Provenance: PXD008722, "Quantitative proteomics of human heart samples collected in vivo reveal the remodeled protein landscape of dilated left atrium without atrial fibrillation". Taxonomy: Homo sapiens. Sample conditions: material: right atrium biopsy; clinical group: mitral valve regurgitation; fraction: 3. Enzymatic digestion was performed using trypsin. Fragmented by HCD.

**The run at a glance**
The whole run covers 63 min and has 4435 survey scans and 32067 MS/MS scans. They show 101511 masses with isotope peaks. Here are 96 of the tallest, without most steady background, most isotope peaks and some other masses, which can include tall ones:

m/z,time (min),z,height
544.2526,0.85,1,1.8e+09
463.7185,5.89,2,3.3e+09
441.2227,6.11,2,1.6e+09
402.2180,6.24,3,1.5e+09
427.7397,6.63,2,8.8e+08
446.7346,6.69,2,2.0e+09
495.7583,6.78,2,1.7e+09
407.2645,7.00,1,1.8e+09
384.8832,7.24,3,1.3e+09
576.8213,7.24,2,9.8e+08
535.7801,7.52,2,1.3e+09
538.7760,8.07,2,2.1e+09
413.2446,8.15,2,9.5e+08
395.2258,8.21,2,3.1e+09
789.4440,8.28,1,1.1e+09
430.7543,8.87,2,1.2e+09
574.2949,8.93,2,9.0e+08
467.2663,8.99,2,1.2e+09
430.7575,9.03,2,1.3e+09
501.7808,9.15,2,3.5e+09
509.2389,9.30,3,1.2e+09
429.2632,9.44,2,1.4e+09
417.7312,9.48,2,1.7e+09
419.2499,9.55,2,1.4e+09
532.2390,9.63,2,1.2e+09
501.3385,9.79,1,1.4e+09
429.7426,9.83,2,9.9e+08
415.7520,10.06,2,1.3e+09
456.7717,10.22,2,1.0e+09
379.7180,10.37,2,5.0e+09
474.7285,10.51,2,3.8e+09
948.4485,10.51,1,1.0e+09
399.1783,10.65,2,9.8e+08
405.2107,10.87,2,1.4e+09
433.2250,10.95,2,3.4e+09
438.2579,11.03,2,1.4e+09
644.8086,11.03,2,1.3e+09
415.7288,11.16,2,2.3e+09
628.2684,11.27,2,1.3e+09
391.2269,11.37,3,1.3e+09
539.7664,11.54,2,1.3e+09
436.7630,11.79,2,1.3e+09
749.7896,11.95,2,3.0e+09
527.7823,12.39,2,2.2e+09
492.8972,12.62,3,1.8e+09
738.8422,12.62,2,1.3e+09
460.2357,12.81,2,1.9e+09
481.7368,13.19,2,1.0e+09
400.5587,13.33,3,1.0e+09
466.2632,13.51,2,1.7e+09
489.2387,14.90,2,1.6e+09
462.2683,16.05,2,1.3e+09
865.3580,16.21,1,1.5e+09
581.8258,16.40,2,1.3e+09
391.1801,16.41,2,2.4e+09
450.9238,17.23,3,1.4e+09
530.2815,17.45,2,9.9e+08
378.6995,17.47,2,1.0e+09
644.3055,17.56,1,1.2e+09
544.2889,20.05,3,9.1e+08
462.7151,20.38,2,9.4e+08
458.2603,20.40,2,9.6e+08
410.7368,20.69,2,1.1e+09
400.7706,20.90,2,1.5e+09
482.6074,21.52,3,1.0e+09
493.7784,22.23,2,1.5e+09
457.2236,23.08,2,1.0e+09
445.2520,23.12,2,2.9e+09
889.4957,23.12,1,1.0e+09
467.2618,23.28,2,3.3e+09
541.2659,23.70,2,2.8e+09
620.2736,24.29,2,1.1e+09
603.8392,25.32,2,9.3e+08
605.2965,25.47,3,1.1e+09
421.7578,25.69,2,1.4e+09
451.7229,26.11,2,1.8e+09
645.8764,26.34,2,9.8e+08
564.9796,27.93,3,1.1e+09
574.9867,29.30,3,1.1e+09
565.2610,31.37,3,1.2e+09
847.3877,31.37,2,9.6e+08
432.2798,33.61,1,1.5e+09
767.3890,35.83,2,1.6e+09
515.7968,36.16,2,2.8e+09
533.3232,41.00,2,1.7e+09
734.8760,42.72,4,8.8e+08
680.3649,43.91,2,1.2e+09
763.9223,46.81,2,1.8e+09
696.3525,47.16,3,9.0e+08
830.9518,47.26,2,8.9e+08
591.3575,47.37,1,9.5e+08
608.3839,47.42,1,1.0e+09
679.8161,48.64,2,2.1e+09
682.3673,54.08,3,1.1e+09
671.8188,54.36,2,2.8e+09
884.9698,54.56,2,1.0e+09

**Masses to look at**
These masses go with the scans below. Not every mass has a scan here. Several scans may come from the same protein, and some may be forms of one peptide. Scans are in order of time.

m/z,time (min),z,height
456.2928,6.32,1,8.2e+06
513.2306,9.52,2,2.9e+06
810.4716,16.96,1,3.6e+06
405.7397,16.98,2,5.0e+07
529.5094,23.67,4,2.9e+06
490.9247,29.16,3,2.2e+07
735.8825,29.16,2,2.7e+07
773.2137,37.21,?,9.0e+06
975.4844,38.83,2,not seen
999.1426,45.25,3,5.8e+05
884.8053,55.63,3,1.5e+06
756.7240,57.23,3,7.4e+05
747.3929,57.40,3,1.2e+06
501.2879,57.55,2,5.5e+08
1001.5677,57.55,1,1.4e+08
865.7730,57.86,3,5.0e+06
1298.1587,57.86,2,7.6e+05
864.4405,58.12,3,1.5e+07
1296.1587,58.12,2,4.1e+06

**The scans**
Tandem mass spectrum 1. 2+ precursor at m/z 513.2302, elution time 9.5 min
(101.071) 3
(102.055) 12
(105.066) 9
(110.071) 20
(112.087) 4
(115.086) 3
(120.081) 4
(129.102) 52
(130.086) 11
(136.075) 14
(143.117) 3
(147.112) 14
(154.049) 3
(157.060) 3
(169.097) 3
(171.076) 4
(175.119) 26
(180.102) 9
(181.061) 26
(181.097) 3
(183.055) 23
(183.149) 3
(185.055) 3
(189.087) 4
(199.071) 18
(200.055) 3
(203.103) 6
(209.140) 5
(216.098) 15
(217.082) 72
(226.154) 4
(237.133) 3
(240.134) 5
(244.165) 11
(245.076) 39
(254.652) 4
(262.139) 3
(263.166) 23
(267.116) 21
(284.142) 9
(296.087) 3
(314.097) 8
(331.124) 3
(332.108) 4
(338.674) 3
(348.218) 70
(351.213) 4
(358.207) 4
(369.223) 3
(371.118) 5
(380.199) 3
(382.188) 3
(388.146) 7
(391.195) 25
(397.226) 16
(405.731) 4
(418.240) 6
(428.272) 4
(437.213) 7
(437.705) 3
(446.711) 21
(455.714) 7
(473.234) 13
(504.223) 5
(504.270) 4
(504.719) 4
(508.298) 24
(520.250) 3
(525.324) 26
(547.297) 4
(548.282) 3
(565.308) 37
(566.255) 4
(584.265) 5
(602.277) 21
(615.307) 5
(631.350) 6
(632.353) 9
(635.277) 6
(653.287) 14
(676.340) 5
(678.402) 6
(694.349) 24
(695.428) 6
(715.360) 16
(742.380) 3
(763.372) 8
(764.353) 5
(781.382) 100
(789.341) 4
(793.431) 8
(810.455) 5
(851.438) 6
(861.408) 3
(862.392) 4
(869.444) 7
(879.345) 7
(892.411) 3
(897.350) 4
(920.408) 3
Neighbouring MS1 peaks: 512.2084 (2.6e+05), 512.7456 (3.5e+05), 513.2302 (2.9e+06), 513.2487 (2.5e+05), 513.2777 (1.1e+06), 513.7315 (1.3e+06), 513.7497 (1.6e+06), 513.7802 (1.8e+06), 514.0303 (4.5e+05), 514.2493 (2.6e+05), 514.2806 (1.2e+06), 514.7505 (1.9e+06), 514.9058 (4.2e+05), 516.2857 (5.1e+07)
Candidate peptides:
  DESEFRDK (prob. 0.99)
Protein: Integrin alpha-V (ITGAV, P06756)
Assigned peaks: {"102.055": "imm. E", "112.087": "imm. R-NH3", "120.081": "imm. F", "129.102": "y1-H2O", "130.086": "y1-NH3", "147.112": "y1", "217.082": "a2", "245.076": "b2", "262.139": "y2", "314.097": "b3-H2O", "332.108": "b3", "338.674": "y5-H2O^2", "382.188": "y6-H2O^2", "391.195": "y6^2", "418.240": "y3", "446.711": "y7-H2O^2", "455.714": "y7^2", "504.223": "parent-H2O^2", "504.719": "parent-NH3^2", "520.250": "int SEFR", "547.297": "y4-H2O", "548.282": "y4-NH3", "565.308": "y4", "676.340": "y5-H2O", "694.349": "y5", "763.372": "y6-H2O", "764.353": "y6-NH3", "781.382": "y6", "879.345": "b7", "892.411": "y7-H2O"}

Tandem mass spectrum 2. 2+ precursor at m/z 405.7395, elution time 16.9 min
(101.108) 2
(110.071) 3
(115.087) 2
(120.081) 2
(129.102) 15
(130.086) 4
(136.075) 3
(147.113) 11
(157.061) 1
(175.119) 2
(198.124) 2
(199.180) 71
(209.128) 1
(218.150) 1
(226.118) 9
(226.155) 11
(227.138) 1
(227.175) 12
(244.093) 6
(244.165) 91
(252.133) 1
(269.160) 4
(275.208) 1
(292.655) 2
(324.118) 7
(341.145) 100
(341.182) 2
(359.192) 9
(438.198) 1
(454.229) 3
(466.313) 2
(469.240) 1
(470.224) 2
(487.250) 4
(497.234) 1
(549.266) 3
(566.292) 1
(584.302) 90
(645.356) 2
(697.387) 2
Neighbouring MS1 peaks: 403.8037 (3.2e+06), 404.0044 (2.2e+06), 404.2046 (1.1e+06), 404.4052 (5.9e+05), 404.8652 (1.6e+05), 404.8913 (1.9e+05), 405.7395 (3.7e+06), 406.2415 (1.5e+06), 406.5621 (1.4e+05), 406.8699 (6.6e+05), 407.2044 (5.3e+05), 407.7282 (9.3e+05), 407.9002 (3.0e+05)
Candidate peptides:
  LLPQDPK (prob. 0.99)
Protein: Maleylacetoacetate isomerase (GSTZ1, O43708)
Assigned peaks: {"101.108": "imm. K", "129.102": "y1-H2O", "130.086": "y1-NH3", "147.113": "y1", "198.124": "int PQ-CO", "199.180": "a2", "226.118": "int PQ", "226.155": "y2-H2O", "227.138": "y2-NH3", "227.175": "b2", "244.093": "int QD", "244.165": "y2", "292.655": "y5^2", "341.145": "int PQD", "341.182": "y3-H2O", "359.192": "y3", "438.198": "int PQDP", "454.229": "int LPQD", "469.240": "y4-H2O", "470.224": "y4-NH3", "487.250": "y4", "566.292": "y5-H2O", "584.302": "y5", "697.387": "y6"}

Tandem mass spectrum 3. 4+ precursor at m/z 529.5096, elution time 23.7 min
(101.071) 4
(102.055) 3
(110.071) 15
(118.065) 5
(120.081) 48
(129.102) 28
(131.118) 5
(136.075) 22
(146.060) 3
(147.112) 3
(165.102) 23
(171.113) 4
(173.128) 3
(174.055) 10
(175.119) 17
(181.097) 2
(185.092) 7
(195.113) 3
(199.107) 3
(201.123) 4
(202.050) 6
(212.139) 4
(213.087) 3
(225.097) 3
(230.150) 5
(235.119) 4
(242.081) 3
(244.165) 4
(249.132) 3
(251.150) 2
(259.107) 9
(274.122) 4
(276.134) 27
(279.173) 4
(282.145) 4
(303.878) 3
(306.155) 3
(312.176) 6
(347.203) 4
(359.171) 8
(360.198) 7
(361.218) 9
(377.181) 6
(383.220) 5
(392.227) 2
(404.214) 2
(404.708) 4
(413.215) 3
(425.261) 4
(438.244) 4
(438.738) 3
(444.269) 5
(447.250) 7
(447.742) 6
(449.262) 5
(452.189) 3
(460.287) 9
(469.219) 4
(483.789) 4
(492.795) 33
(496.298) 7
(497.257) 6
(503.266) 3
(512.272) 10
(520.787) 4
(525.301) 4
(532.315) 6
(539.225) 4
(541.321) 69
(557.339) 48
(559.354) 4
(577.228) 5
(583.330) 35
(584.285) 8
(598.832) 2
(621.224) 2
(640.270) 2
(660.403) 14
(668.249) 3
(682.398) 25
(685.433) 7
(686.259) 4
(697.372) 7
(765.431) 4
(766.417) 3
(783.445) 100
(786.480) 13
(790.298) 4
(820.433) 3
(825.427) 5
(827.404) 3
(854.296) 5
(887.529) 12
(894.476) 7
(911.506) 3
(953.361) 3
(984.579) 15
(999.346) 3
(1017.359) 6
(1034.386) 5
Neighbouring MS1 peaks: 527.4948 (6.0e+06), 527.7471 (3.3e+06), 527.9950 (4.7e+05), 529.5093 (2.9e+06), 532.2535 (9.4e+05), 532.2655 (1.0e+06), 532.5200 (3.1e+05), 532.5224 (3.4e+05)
Candidate peptides:
  W[Dioxidation]LHSM[Oxidation]TDDPPTTKPLTAR (prob. 0.90)
Protein: NADH dehydrogenase [ubiquinone] 1 alpha subcomplex subunit 12 (NDUFA12, Q9UI09)
Assigned peaks: {"110.071": "imm. H", "165.102": "y3-H2O^2", "175.119": "y1", "279.173": "y5^2", "347.203": "y3", "361.218": "y10^3", "444.269": "y8^2", "460.287": "y4", "469.219": "b3", "483.789": "y9-H2O^2", "492.795": "y9^2", "525.301": "int PPTTK", "532.315": "y10-H2O^2", "541.321": "y10^2", "557.339": "y5", "598.832": "y11^2", "685.433": "y6", "786.480": "y7", "887.529": "y8", "984.579": "y9", "1034.386": "b8"}

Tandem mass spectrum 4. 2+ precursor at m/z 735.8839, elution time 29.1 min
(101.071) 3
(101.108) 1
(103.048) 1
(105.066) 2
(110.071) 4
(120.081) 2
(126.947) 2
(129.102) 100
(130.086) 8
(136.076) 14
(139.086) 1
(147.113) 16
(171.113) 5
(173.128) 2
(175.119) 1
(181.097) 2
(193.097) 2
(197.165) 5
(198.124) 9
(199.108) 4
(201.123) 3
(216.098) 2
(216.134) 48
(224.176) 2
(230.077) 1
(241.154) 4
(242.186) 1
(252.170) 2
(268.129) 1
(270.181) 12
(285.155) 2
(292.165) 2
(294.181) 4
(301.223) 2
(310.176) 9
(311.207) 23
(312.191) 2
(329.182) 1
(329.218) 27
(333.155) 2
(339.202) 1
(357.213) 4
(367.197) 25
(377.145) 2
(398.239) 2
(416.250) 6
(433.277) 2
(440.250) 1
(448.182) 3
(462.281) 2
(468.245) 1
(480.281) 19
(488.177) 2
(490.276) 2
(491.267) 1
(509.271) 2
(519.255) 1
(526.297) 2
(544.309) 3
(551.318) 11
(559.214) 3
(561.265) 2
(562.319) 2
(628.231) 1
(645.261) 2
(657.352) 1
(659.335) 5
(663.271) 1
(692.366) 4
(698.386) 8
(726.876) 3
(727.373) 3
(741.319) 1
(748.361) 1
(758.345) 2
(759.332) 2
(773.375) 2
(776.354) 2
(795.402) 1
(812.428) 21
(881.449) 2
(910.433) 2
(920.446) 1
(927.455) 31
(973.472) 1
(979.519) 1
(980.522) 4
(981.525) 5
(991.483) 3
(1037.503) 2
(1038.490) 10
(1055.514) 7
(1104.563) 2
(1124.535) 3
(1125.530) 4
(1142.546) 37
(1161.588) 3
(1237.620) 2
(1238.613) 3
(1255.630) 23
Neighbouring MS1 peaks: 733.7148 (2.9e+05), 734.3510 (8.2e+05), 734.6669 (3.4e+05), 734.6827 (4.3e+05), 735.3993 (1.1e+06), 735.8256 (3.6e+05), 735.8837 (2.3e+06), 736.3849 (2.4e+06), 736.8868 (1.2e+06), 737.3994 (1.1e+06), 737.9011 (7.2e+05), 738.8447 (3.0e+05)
Candidate peptides:
  SKLSQN[Deamidated]NFALGYK (prob. 0.99)
Protein: Non-selective voltage-gated ion channel VDAC3 (VDAC3, Q9Y277)
Assigned peaks: {"101.071": "imm. Q", "101.108": "imm. K", "120.081": "imm. F", "129.102": "y1-H2O", "130.086": "y1-NH3", "136.076": "imm. Y", "147.113": "y1", "171.113": "int LG", "173.128": "int LS-CO", "198.124": "b2-H2O", "199.108": "b2-NH3", "201.123": "int LS", "216.098": "int SQ", "216.134": "b2", "230.077": "int N[Deamidated]N", "242.186": "int KL", "292.165": "y2-H2O", "301.223": "a3", "310.176": "y2", "311.207": "b3-H2O", "312.191": "b3-NH3", "329.182": "int LSQ", "329.218": "b3", "333.155": "int NFA", "367.197": "y3", "377.145": "int N[Deamidated]NF", "398.239": "b4-H2O", "416.250": "b4", "448.182": "int N[Deamidated]NFA", "480.281": "y4", "526.297": "b5-H2O", "544.309": "b5", "551.318": "y5", "659.335": "b6", "692.366": "y12^2", "698.386": "y6", "726.876": "parent-H2O^2", "727.373": "parent-NH3^2", "773.375": "b7", "795.402": "y7-NH3", "812.428": "y7", "910.433": "y8-NH3", "920.446": "b8", "927.455": "y8", "973.472": "b9-H2O", "991.483": "b9", "1038.490": "y9-NH3", "1055.514": "y9", "1104.563": "b10", "1124.535": "y10-H2O", "1125.530": "y10-H2O isotope", "1142.546": "y10", "1161.588": "b11", "1237.620": "y11-H2O", "1238.613": "y11-NH3", "1255.630": "y11"}

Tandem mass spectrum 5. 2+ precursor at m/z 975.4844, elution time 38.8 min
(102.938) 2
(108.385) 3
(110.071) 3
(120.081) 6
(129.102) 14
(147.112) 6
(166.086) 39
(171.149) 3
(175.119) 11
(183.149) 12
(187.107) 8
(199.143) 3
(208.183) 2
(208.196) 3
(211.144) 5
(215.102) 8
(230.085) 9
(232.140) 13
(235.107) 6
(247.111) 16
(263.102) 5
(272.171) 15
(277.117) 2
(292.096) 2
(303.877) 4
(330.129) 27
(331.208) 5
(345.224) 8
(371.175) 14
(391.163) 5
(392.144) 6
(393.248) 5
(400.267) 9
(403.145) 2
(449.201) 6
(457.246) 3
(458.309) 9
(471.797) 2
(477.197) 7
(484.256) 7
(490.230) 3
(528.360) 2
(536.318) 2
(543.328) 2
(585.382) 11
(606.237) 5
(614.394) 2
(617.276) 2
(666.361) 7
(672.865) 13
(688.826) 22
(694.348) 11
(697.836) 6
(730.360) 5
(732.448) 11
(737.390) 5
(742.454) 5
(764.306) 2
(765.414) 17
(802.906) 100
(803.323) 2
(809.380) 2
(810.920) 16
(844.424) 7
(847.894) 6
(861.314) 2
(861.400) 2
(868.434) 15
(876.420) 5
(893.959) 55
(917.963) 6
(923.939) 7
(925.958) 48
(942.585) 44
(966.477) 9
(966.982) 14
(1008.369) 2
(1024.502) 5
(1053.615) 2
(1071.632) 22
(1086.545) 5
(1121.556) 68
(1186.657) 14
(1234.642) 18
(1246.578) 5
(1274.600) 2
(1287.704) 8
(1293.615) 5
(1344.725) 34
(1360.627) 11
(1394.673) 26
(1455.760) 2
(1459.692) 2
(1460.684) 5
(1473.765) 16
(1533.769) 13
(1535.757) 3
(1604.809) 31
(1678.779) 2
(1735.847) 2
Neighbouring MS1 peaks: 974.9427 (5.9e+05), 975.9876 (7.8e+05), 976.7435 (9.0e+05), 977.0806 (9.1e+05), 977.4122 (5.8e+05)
Candidate peptides:
  DVDFEGTDEPIFGKKPR (prob. 0.99)
Protein: Exosome RNA helicase MTR4 (MTREX, P42285)
Assigned peaks: {"120.081": "imm. F", "175.119": "y1", "187.107": "a2", "215.102": "b2", "272.171": "y2", "330.129": "b3", "392.144": "int DFE", "400.267": "y3", "403.145": "int EGTD", "449.201": "a4", "471.797": "y8^2", "477.197": "b4", "528.360": "y4", "536.318": "y9^2", "543.328": "int PIFGK", "585.382": "y5", "606.237": "b5", "672.865": "y12^2", "732.448": "y6", "737.390": "y13^2", "764.306": "b7", "810.920": "y14^2", "868.434": "y15^2", "917.963": "y16^2", "942.585": "y8", "966.477": "parent-H2O^2", "966.982": "parent-H2O^2 isotope", "1008.369": "b9", "1053.615": "y9-H2O", "1071.632": "y9", "1186.657": "y10", "1287.704": "y11", "1344.725": "y12", "1455.760": "y13-H2O", "1473.765": "y13", "1678.779": "b15", "1735.847": "y15"}

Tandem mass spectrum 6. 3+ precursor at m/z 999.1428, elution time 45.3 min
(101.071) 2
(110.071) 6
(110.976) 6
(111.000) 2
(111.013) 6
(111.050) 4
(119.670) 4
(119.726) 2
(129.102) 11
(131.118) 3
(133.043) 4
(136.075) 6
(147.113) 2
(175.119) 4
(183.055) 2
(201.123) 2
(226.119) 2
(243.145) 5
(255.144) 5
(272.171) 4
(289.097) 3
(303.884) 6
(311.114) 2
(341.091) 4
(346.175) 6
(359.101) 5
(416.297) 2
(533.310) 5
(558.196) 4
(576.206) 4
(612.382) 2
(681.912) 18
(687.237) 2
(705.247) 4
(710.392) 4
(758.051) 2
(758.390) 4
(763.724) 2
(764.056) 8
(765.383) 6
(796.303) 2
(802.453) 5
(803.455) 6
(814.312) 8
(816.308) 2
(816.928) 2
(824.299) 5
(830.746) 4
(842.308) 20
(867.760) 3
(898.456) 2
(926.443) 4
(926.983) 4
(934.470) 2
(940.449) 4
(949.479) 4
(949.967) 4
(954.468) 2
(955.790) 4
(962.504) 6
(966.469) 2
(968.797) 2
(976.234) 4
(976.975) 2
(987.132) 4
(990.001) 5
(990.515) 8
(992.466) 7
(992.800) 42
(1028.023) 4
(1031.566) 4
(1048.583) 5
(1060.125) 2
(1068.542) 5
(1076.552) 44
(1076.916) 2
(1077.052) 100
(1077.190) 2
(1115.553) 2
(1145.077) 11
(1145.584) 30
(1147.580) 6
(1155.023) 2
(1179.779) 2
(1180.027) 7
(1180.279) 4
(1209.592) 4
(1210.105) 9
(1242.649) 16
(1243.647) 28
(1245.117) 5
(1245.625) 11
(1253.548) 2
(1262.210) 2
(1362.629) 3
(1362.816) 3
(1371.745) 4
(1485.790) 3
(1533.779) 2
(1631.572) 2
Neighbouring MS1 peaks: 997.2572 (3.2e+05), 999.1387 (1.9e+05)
Candidate peptides:
  ESC[Carbamidomethyl]QAEHPMASC[Carbamidomethyl]QDALLPARELGGIPR picked at isotope +2 (prob. 0.99)
Protein: Transforming acidic coiled-coil-containing protein 2 (TACC2, O95359)
Assigned peaks: {"101.071": "imm. Q", "110.071": "imm. H", "133.043": "imm. C(cam)", "175.119": "y1", "255.144": "y2-NH3", "272.171": "y2", "359.101": "b3-H2O", "533.310": "y10^2", "558.196": "b5-H2O", "576.206": "b5", "612.382": "y6", "681.912": "y13^2", "687.237": "b6-H2O", "705.247": "b6", "803.455": "y15^2", "814.312": "a7", "824.299": "b7-H2O", "842.308": "b7", "926.443": "y25^3", "926.983": "y17^2", "962.504": "y18^2", "992.466": "parent-H2O^3", "992.800": "parent-NH3^3", "1028.023": "y19^2", "1048.583": "y10-NH3", "1076.552": "y20^2", "1077.052": "y20^2 isotope", "1145.077": "y21^2", "1145.584": "y21^2 isotope", "1209.592": "y22^2", "1245.117": "y23^2", "1245.625": "y23^2 isotope", "1362.816": "y13", "1631.572": "b14"}

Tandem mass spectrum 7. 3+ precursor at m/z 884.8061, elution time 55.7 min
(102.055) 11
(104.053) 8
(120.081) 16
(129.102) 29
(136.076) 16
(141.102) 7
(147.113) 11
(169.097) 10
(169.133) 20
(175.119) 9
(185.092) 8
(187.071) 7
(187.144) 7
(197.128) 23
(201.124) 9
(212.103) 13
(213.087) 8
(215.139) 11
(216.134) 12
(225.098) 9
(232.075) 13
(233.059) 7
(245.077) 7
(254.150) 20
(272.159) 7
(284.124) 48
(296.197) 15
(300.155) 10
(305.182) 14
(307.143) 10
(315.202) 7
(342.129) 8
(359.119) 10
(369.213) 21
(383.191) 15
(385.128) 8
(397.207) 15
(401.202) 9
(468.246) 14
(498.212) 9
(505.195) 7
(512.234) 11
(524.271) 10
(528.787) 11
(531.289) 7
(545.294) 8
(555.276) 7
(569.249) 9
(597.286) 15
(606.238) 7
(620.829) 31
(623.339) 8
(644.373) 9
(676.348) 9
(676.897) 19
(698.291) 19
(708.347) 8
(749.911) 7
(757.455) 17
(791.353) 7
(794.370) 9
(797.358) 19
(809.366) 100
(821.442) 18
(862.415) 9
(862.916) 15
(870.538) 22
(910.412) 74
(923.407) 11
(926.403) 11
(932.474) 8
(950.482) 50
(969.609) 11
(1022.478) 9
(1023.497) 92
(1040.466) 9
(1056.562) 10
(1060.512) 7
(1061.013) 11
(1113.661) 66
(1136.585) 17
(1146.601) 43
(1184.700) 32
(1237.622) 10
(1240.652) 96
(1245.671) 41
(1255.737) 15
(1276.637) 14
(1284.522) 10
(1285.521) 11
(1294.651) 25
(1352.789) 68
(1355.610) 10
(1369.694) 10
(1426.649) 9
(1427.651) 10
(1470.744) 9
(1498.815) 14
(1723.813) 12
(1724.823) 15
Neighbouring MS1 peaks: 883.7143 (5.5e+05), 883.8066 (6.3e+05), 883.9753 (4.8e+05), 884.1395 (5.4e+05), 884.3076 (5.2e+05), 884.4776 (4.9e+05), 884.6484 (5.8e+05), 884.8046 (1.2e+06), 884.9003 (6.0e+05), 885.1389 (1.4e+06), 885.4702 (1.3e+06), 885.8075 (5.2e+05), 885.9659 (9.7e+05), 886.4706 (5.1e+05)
Candidate peptides:
  SKVTEYLEPVVLGTIITPDEYTGK (prob. 0.99)
Protein: Translation factor GUF1, mitochondrial (GUF1, Q8N442)
Assigned peaks: {"102.055": "imm. E", "129.102": "y1-H2O", "136.076": "imm. Y", "147.113": "y1", "216.134": "b2", "254.150": "int LGT-H2O", "272.159": "int LGT", "296.197": "int PVV", "305.182": "y3", "315.202": "b3", "342.129": "int PDE", "468.246": "y4", "505.195": "int PDEY", "524.271": "b9^2", "545.294": "b5", "597.286": "y5", "606.238": "int PDEYT", "623.339": "b11^2", "749.911": "b14-H2O^2", "791.353": "y7-H2O", "809.366": "y7", "821.442": "b7", "910.412": "y8", "932.474": "b8-H2O", "950.482": "b8", "1023.497": "y9", "1136.585": "y10", "1146.601": "b10", "1237.622": "y11", "1245.671": "b11", "1276.637": "y12-H2O", "1294.651": "y12", "1498.815": "b14-H2O"}
Another precursor seems to contribute: AC[Carbamidomethyl]ANPAAGSVILLENLR, 2+, precursor 884.97. Ions: y1 175.119, b2 232.075, y4 531.289, y5 644.373, y6 757.455, y7 870.538, y8 969.609, y10 1113.661, y11 1184.700, y12 1255.737, y13 1352.789

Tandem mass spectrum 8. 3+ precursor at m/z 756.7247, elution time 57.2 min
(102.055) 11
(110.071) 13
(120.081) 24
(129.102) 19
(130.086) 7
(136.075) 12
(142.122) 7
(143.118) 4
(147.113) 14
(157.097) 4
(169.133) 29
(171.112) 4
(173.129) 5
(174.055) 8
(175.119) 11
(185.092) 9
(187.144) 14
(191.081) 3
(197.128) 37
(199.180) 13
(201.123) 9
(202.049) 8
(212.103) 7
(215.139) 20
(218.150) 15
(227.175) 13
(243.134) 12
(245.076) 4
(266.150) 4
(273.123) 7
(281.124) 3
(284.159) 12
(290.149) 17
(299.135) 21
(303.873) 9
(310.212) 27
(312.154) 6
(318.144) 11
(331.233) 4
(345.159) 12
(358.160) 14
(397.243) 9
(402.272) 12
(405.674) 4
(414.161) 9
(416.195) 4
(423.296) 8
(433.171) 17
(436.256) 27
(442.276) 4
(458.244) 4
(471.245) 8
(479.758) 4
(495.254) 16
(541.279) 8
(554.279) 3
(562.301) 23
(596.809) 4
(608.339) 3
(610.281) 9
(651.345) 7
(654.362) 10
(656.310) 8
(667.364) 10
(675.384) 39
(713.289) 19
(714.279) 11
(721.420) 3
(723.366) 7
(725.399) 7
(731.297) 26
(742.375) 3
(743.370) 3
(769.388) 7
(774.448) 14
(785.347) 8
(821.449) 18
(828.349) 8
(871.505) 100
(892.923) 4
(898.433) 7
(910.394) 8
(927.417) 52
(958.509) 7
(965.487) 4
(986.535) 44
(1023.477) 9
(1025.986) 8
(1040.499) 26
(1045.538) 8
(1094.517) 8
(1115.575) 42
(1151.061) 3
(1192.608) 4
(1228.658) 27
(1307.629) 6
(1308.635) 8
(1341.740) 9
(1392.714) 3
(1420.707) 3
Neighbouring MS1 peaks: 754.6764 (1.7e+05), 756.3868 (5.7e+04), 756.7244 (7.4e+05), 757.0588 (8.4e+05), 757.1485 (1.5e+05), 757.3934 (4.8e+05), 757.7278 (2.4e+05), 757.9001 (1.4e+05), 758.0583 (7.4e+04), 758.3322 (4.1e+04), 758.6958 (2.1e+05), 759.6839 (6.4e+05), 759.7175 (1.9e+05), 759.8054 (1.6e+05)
Candidate peptides:
  W[Dioxidation]VDPNSPVLLEDPVLC[Carbamidomethyl]ALAK (prob. 0.90)
Protein: Aldo-keto reductase family 1 member C1 (AKR1C1, Q04828) (or a close relative)
Assigned peaks: {"102.055": "imm. E", "129.102": "y1-H2O", "130.086": "y1-NH3", "147.113": "y1", "157.097": "int SP-CO", "169.133": "int PV-CO", "185.092": "int SP", "191.081": "a1", "197.128": "int PV", "199.180": "int LL-CO", "201.123": "y2-NH3", "212.103": "int PN", "215.139": "int LE-CO", "218.150": "y2", "227.175": "int LL", "243.134": "int LE", "245.076": "int ED", "266.150": "int SPV-H2O", "281.124": "int PNS-H2O", "284.159": "int SPV", "290.149": "a2", "299.135": "int PNS", "310.212": "int PVL", "312.154": "int VDP", "318.144": "b2", "331.233": "y3", "345.159": "int LC[Carbamidomethyl]A", "358.160": "int LED", "397.243": "int SPVL", "402.272": "y4", "414.161": "int DPNS", "416.195": "int C[Carbamidomethyl]ALA", "423.296": "int PVLL", "433.171": "b3", "436.256": "y8^2", "458.244": "int LC[Carbamidomethyl]AL", "471.245": "int LLED", "495.254": "int PNSPV", "541.279": "int PVLC[Carbamidomethyl]A", "562.301": "y5", "608.339": "int PNSPVL", "654.362": "int PVLC[Carbamidomethyl]AL", "667.364": "int PVLLED", "675.384": "y6", "713.289": "b6-H2O", "731.297": "b6", "774.448": "y7", "828.349": "b7", "871.505": "y8", "910.394": "b8-NH3", "927.417": "b8", "986.535": "y9", "1023.477": "b9-NH3", "1040.499": "b9", "1115.575": "y10", "1228.658": "y11", "1341.740": "y12"}

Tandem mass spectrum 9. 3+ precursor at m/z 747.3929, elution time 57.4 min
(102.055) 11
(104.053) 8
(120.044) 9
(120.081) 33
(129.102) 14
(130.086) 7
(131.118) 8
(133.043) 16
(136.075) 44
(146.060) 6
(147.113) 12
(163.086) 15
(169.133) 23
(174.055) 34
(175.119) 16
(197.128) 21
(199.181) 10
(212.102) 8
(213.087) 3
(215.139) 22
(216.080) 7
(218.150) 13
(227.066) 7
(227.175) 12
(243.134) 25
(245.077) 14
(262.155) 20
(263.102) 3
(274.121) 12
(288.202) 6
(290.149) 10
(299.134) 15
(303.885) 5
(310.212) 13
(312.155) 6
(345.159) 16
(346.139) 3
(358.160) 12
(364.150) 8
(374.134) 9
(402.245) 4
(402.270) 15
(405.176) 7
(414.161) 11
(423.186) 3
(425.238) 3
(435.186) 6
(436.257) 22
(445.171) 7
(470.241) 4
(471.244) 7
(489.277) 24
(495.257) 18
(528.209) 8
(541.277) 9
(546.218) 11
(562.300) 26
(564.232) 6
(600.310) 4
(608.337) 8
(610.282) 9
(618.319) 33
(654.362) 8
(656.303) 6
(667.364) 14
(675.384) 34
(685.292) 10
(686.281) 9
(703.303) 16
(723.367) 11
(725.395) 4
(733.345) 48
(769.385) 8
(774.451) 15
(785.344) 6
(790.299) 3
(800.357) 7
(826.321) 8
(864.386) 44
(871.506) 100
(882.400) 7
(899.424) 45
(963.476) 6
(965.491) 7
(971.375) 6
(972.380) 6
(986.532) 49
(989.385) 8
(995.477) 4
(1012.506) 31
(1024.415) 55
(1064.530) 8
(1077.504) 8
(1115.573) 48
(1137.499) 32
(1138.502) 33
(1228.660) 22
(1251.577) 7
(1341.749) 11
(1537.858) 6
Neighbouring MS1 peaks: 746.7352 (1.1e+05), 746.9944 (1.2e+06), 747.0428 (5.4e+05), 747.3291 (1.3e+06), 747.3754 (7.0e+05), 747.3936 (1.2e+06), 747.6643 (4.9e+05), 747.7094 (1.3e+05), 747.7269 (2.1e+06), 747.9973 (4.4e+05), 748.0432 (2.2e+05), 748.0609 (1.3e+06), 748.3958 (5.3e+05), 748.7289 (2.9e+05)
Against scan 8, the neutral mass is about 28.00 Da lighter. Shared peaks include scan 8's y6, y7, y8, y8^2, y9, y10, y11 and y12. Shifted by that mass: scan 8's b2 to 290.149, b3 to 405.176, b6 to 703.303, b7 to 800.357, b8 to 899.424.
Candidate peptides:
  W[Trp->Kynurenin]VDPNSPVLLEDPVLC[Carbamidomethyl]ALAK (prob. 0.90)
Protein: Aldo-keto reductase family 1 member C1 (AKR1C1, Q04828) (or a close relative)
Assigned peaks: {"102.055": "imm. E", "129.102": "y1-H2O", "130.086": "y1-NH3", "133.043": "imm. C(cam)", "147.113": "y1", "163.086": "a1", "218.150": "y2", "262.155": "a2", "290.149": "b2", "299.134": "int PNS", "310.212": "int PVL", "312.155": "int VDP", "345.159": "int LC[Carbamidomethyl]A", "358.160": "int LED", "402.270": "y4", "405.176": "b3", "414.161": "int DPNS", "425.238": "int DPVL", "436.257": "y8^2", "470.241": "int PVLC[Carbamidomethyl]", "471.244": "int LLED", "495.257": "int PNSPV", "541.277": "int PVLC[Carbamidomethyl]A", "562.300": "y5", "608.337": "int PNSPVL", "654.362": "int PVLC[Carbamidomethyl]AL", "667.364": "int PVLLED", "675.384": "y6", "685.292": "b6-H2O", "686.281": "b6-NH3", "703.303": "b6", "774.451": "y7", "800.357": "b7", "871.506": "y8", "882.400": "b8-NH3", "899.424": "b8", "986.532": "y9", "995.477": "b9-NH3", "1012.506": "b9", "1115.573": "y10", "1228.660": "y11", "1341.749": "y12", "1537.858": "y14"}

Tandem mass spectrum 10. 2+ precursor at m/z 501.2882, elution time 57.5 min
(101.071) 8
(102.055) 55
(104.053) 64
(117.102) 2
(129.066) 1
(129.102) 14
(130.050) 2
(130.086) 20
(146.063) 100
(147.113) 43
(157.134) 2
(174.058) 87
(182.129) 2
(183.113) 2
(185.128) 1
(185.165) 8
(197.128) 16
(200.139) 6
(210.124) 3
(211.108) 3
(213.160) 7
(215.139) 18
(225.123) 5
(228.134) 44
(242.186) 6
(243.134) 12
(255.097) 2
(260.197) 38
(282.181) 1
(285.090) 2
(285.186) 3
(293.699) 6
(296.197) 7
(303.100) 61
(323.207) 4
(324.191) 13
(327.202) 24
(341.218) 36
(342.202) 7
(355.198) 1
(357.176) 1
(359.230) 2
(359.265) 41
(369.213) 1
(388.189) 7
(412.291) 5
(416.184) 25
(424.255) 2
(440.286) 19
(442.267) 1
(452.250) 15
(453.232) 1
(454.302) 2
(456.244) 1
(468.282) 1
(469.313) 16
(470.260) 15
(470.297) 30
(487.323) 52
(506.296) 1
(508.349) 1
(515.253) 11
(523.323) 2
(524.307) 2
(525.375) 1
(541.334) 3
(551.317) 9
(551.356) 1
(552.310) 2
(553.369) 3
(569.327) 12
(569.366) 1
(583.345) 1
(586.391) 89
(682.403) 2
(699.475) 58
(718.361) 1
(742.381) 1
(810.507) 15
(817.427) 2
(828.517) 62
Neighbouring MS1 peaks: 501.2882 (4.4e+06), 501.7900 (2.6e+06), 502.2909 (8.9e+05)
Candidate peptides:
  [Acetyl]-MELVQVLK (prob. 0.99)
Protein: NADH dehydrogenase [ubiquinone] 1 alpha subcomplex subunit 12 (NDUFA12, Q9UI09)
Assigned peaks: {"101.071": "imm. Q", "102.055": "imm. E", "104.053": "imm. M", "129.102": "y1-H2O", "130.086": "y1-NH3", "146.063": "a1", "147.113": "y1", "174.058": "b1", "185.165": "int LV-CO", "200.139": "int VQ-CO", "213.160": "int LV", "215.139": "int EL-CO", "225.123": "int EL-H2O", "228.134": "int VQ", "242.186": "y2-H2O", "243.134": "int EL", "260.197": "y2", "285.090": "b2-H2O", "285.186": "y5-NH3^2", "293.699": "y5^2", "303.100": "b2", "324.191": "int ELV-H2O", "327.202": "int VQV", "341.218": "int LVQ", "342.202": "int ELV", "359.265": "y3", "388.189": "a3", "416.184": "b3", "440.286": "int LVQV", "469.313": "y4-H2O", "470.260": "int ELVQ", "470.297": "y4-NH3", "487.323": "y4", "515.253": "b4", "569.366": "y5-NH3", "586.391": "y5", "699.475": "y6", "742.381": "b6", "810.507": "y7-H2O", "828.517": "y7"}

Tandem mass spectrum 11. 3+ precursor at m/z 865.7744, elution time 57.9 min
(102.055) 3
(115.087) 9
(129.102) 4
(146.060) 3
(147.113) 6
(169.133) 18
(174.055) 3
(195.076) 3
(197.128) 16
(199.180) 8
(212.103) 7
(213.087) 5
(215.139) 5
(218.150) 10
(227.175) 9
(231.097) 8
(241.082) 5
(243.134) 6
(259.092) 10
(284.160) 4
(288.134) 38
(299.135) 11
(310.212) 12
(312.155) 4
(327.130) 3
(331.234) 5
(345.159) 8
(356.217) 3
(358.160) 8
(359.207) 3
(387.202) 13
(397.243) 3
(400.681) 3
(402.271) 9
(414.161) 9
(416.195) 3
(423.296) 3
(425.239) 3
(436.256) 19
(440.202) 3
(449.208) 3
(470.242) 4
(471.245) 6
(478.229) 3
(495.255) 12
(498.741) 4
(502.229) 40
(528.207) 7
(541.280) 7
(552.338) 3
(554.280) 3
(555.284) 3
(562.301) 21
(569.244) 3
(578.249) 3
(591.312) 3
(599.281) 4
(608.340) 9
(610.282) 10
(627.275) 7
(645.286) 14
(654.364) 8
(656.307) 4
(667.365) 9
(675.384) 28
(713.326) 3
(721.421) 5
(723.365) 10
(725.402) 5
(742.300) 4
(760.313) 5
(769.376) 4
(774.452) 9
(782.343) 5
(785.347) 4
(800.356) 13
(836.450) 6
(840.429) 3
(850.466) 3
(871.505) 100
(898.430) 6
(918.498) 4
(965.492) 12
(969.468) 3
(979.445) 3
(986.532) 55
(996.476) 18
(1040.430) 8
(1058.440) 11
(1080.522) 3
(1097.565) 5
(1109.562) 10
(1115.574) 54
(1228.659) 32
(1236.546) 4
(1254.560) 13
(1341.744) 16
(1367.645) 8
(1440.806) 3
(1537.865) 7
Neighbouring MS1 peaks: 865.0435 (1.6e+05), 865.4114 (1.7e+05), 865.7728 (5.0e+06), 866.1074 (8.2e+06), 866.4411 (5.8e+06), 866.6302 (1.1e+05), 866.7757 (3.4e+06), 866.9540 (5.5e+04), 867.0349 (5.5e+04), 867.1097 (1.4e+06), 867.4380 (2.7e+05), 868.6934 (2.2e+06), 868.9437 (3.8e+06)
Relative to scan 9, the neutral mass is about 355.14 Da heavier. Recurring here: that scan's y7, y8, y8^2, y9, y10, y11, y12 and y14. Shifted by that mass: that scan's b2 to 645.286 (b5 here), b3 to 760.313 (b6 here), b6 to 1058.440 (b9 here), b8 to 1254.560 (b11 here), b9 to 1367.645 (b12 here).
Candidate peptides:
  EEPW[Trp->Kynurenin]VDPNSPVLLEDPVLC[Carbamidomethyl]ALAK (prob. 0.90)
Protein: Aldo-keto reductase family 1 member C1 (AKR1C1, Q04828) (or a close relative)
Assigned peaks: {"102.055": "a1", "129.102": "y1-H2O", "147.113": "y1", "169.133": "int PV-CO", "197.128": "int PV", "199.180": "int LL-CO", "212.103": "int PN", "213.087": "int DP", "215.139": "int LE-CO", "218.150": "y2", "227.175": "int LL", "231.097": "a2", "241.082": "b2-H2O", "243.134": "int LE", "259.092": "b2", "284.160": "int SPV", "288.134": "int PW[Trp->Kynurenin]", "299.135": "int PNS", "310.212": "int PVL", "312.155": "int VDP", "327.130": "int DPN", "331.234": "y3", "345.159": "int LC[Carbamidomethyl]A", "356.217": "int LLE", "358.160": "int LED", "387.202": "int PW[Trp->Kynurenin]V", "397.243": "int SPVL", "402.271": "y4", "414.161": "int DPNS", "416.195": "int C[Carbamidomethyl]ALA", "423.296": "int PVLL", "425.239": "int DPVL", "436.256": "y8^2", "470.242": "int PVLC[Carbamidomethyl]", "471.245": "int LLED", "495.255": "int PNSPV", "502.229": "int PW[Trp->Kynurenin]VD", "528.207": "b4-H2O", "541.280": "int PVLC[Carbamidomethyl]A", "552.338": "int PVLLE", "562.301": "y5", "599.281": "int PW[Trp->Kynurenin]VDP", "608.340": "int PNSPVL", "627.275": "b5-H2O", "645.286": "b5", "654.364": "int PVLC[Carbamidomethyl]AL", "667.365": "int PVLLED", "675.384": "y6", "713.326": "int PW[Trp->Kynurenin]VDPN", "742.300": "b6-H2O", "760.313": "b6", "774.452": "y7", "871.505": "y8", "918.498": "y17^2", "986.532": "y9", "1040.430": "b9-H2O", "1058.440": "b9", "1097.565": "y10-H2O", "1115.574": "y10", "1228.659": "y11", "1236.546": "b11-H2O", "1254.560": "b11", "1341.744": "y12", "1367.645": "b12", "1440.806": "y13", "1537.865": "y14"}

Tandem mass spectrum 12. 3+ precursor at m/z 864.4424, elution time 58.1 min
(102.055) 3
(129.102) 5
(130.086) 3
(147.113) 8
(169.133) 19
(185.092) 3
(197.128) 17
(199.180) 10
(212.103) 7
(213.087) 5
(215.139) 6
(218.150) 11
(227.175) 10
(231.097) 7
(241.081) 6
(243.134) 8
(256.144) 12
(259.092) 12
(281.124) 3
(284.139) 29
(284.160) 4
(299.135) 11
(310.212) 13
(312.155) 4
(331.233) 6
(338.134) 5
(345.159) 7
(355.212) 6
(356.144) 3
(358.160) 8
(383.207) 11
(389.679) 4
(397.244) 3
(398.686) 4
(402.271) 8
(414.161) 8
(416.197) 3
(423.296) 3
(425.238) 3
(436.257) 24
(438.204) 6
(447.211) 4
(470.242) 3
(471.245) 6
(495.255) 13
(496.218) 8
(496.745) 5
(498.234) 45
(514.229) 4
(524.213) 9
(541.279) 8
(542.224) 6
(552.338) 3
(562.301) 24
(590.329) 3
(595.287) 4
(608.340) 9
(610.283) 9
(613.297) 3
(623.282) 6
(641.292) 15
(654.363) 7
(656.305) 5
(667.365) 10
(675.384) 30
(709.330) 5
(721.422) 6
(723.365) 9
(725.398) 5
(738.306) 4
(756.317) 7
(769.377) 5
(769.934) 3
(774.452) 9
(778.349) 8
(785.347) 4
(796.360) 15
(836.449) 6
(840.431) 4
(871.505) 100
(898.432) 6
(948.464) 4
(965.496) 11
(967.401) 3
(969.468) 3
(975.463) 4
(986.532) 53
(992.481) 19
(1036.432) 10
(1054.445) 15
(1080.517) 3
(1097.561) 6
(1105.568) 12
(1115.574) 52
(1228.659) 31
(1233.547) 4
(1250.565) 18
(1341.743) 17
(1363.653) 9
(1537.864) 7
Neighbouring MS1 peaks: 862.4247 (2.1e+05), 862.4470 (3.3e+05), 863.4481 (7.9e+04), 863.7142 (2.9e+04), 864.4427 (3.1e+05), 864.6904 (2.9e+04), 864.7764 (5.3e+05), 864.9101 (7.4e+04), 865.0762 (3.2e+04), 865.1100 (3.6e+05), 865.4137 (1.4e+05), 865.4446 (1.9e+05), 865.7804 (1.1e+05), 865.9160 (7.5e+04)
Against scan 11, the neutral mass is about 4.00 Da lighter. Recurring here: that scan's y7, y8, y8^2, y9, y10, y11, y12 and y14. Moved by the same mass: scan 11's b5 to 641.292, b6 to 756.317, b9 to 1054.445, b11 to 1250.565, b12 to 1363.653.
Candidate peptides:
  EEPWVDPNSPVLLEDPVLC[Carbamidomethyl]ALAK (prob. 0.99)
Protein: Aldo-keto reductase family 1 member C1 (AKR1C1, Q04828) (or a close relative)
Assigned peaks: {"102.055": "a1", "129.102": "y1-H2O", "130.086": "y1-NH3", "147.113": "y1", "169.133": "int PV-CO", "185.092": "int SP", "197.128": "int PV", "199.180": "int LL-CO", "212.103": "int PN", "213.087": "int DP", "215.139": "int LE-CO", "218.150": "y2", "227.175": "int LL", "231.097": "a2", "241.081": "b2-H2O", "243.134": "int LE", "256.144": "int PW-CO", "259.092": "b2", "281.124": "int PNS-H2O", "284.139": "int PW", "284.160": "int SPV", "299.135": "int PNS", "310.212": "int PVL", "312.155": "int VDP", "331.233": "y3", "338.134": "b3-H2O", "345.159": "int LC[Carbamidomethyl]A", "356.144": "b3", "358.160": "int LED", "383.207": "int PWV", "397.244": "int SPVL", "402.271": "y4", "414.161": "int DPNS", "416.197": "int C[Carbamidomethyl]ALA", "423.296": "int PVLL", "425.238": "int DPVL", "436.257": "y8^2", "470.242": "int PVLC[Carbamidomethyl]", "471.245": "int LLED", "495.255": "int PNSPV", "498.234": "int PWVD", "514.229": "a4", "524.213": "b4-H2O", "541.279": "int PVLC[Carbamidomethyl]A", "542.224": "b4", "552.338": "int PVLLE", "562.301": "y5", "595.287": "int PWVDP", "608.340": "int PNSPVL", "613.297": "a5", "623.282": "b5-H2O", "641.292": "b5", "654.363": "int PVLC[Carbamidomethyl]AL", "667.365": "int PVLLED", "675.384": "y6", "709.330": "int PWVDPN", "738.306": "b6-H2O", "756.317": "b6", "774.452": "y7", "871.505": "y8", "986.532": "y9", "1036.432": "b9-H2O", "1054.445": "b9", "1097.561": "y10-H2O", "1115.574": "y10", "1228.659": "y11", "1233.547": "b11-NH3", "1250.565": "b11", "1341.743": "y12", "1363.653": "b12", "1537.864": "y14"}

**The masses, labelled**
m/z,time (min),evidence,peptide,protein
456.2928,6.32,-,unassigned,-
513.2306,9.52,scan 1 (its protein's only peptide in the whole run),DESEFRDK,ITGAV (rests on one peptide)
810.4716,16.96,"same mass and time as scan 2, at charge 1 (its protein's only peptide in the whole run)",LLPQDPK,GSTZ1 (rests on one peptide)
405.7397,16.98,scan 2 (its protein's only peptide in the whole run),LLPQDPK,GSTZ1 (rests on one peptide)
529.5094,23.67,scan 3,W[Dioxidation]LHSM[Oxidation]TDDPPTTKPLTAR,NDUFA12
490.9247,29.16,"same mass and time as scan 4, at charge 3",SKLSQN[Deamidated]NFALGYK,VDAC3
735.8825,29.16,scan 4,SKLSQN[Deamidated]NFALGYK,VDAC3
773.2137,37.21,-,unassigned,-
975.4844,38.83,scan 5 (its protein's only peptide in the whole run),DVDFEGTDEPIFGKKPR,MTREX (rests on one peptide)
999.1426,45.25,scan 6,ESC[Carbamidomethyl]QAEHPMASC[Carbamidomethyl]QDALLPARELGGIPR picked at isotope +2,TACC2
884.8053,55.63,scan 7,SKVTEYLEPVVLGTIITPDEYTGK,GUF1
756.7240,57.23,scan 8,W[Dioxidation]VDPNSPVLLEDPVLC[Carbamidomethyl]ALAK,AKR1C1 (or a close relative)
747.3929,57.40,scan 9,W[Trp->Kynurenin]VDPNSPVLLEDPVLC[Carbamidomethyl]ALAK,AKR1C1 (or a close relative)
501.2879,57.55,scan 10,[Acetyl]-MELVQVLK,NDUFA12
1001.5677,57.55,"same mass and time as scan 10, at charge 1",[Acetyl]-MELVQVLK,NDUFA12
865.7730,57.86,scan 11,EEPW[Trp->Kynurenin]VDPNSPVLLEDPVLC[Carbamidomethyl]ALAK,AKR1C1 (or a close relative)
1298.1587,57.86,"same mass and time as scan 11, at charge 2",EEPW[Trp->Kynurenin]VDPNSPVLLEDPVLC[Carbamidomethyl]ALAK,AKR1C1 (or a close relative)
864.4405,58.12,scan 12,EEPWVDPNSPVLLEDPVLC[Carbamidomethyl]ALAK,AKR1C1 (or a close relative)
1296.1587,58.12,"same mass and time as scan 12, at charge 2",EEPWVDPNSPVLLEDPVLC[Carbamidomethyl]ALAK,AKR1C1 (or a close relative)

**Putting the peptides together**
- Scans 3 and 10: 2 peptides of NADH dehydrogenase [ubiquinone] 1 alpha subcomplex subunit 12 (NDUFA12, Q9UI09). These scans cover residues 1-8 and 89-106 of its 145 residues.
- Scans 8, 9, 11 and 12: 2 peptides of Aldo-keto reductase family 1 member C1 (AKR1C1, Q04828). These scans cover residues 224-246 of its 323 residues. Each could also come from a close relative.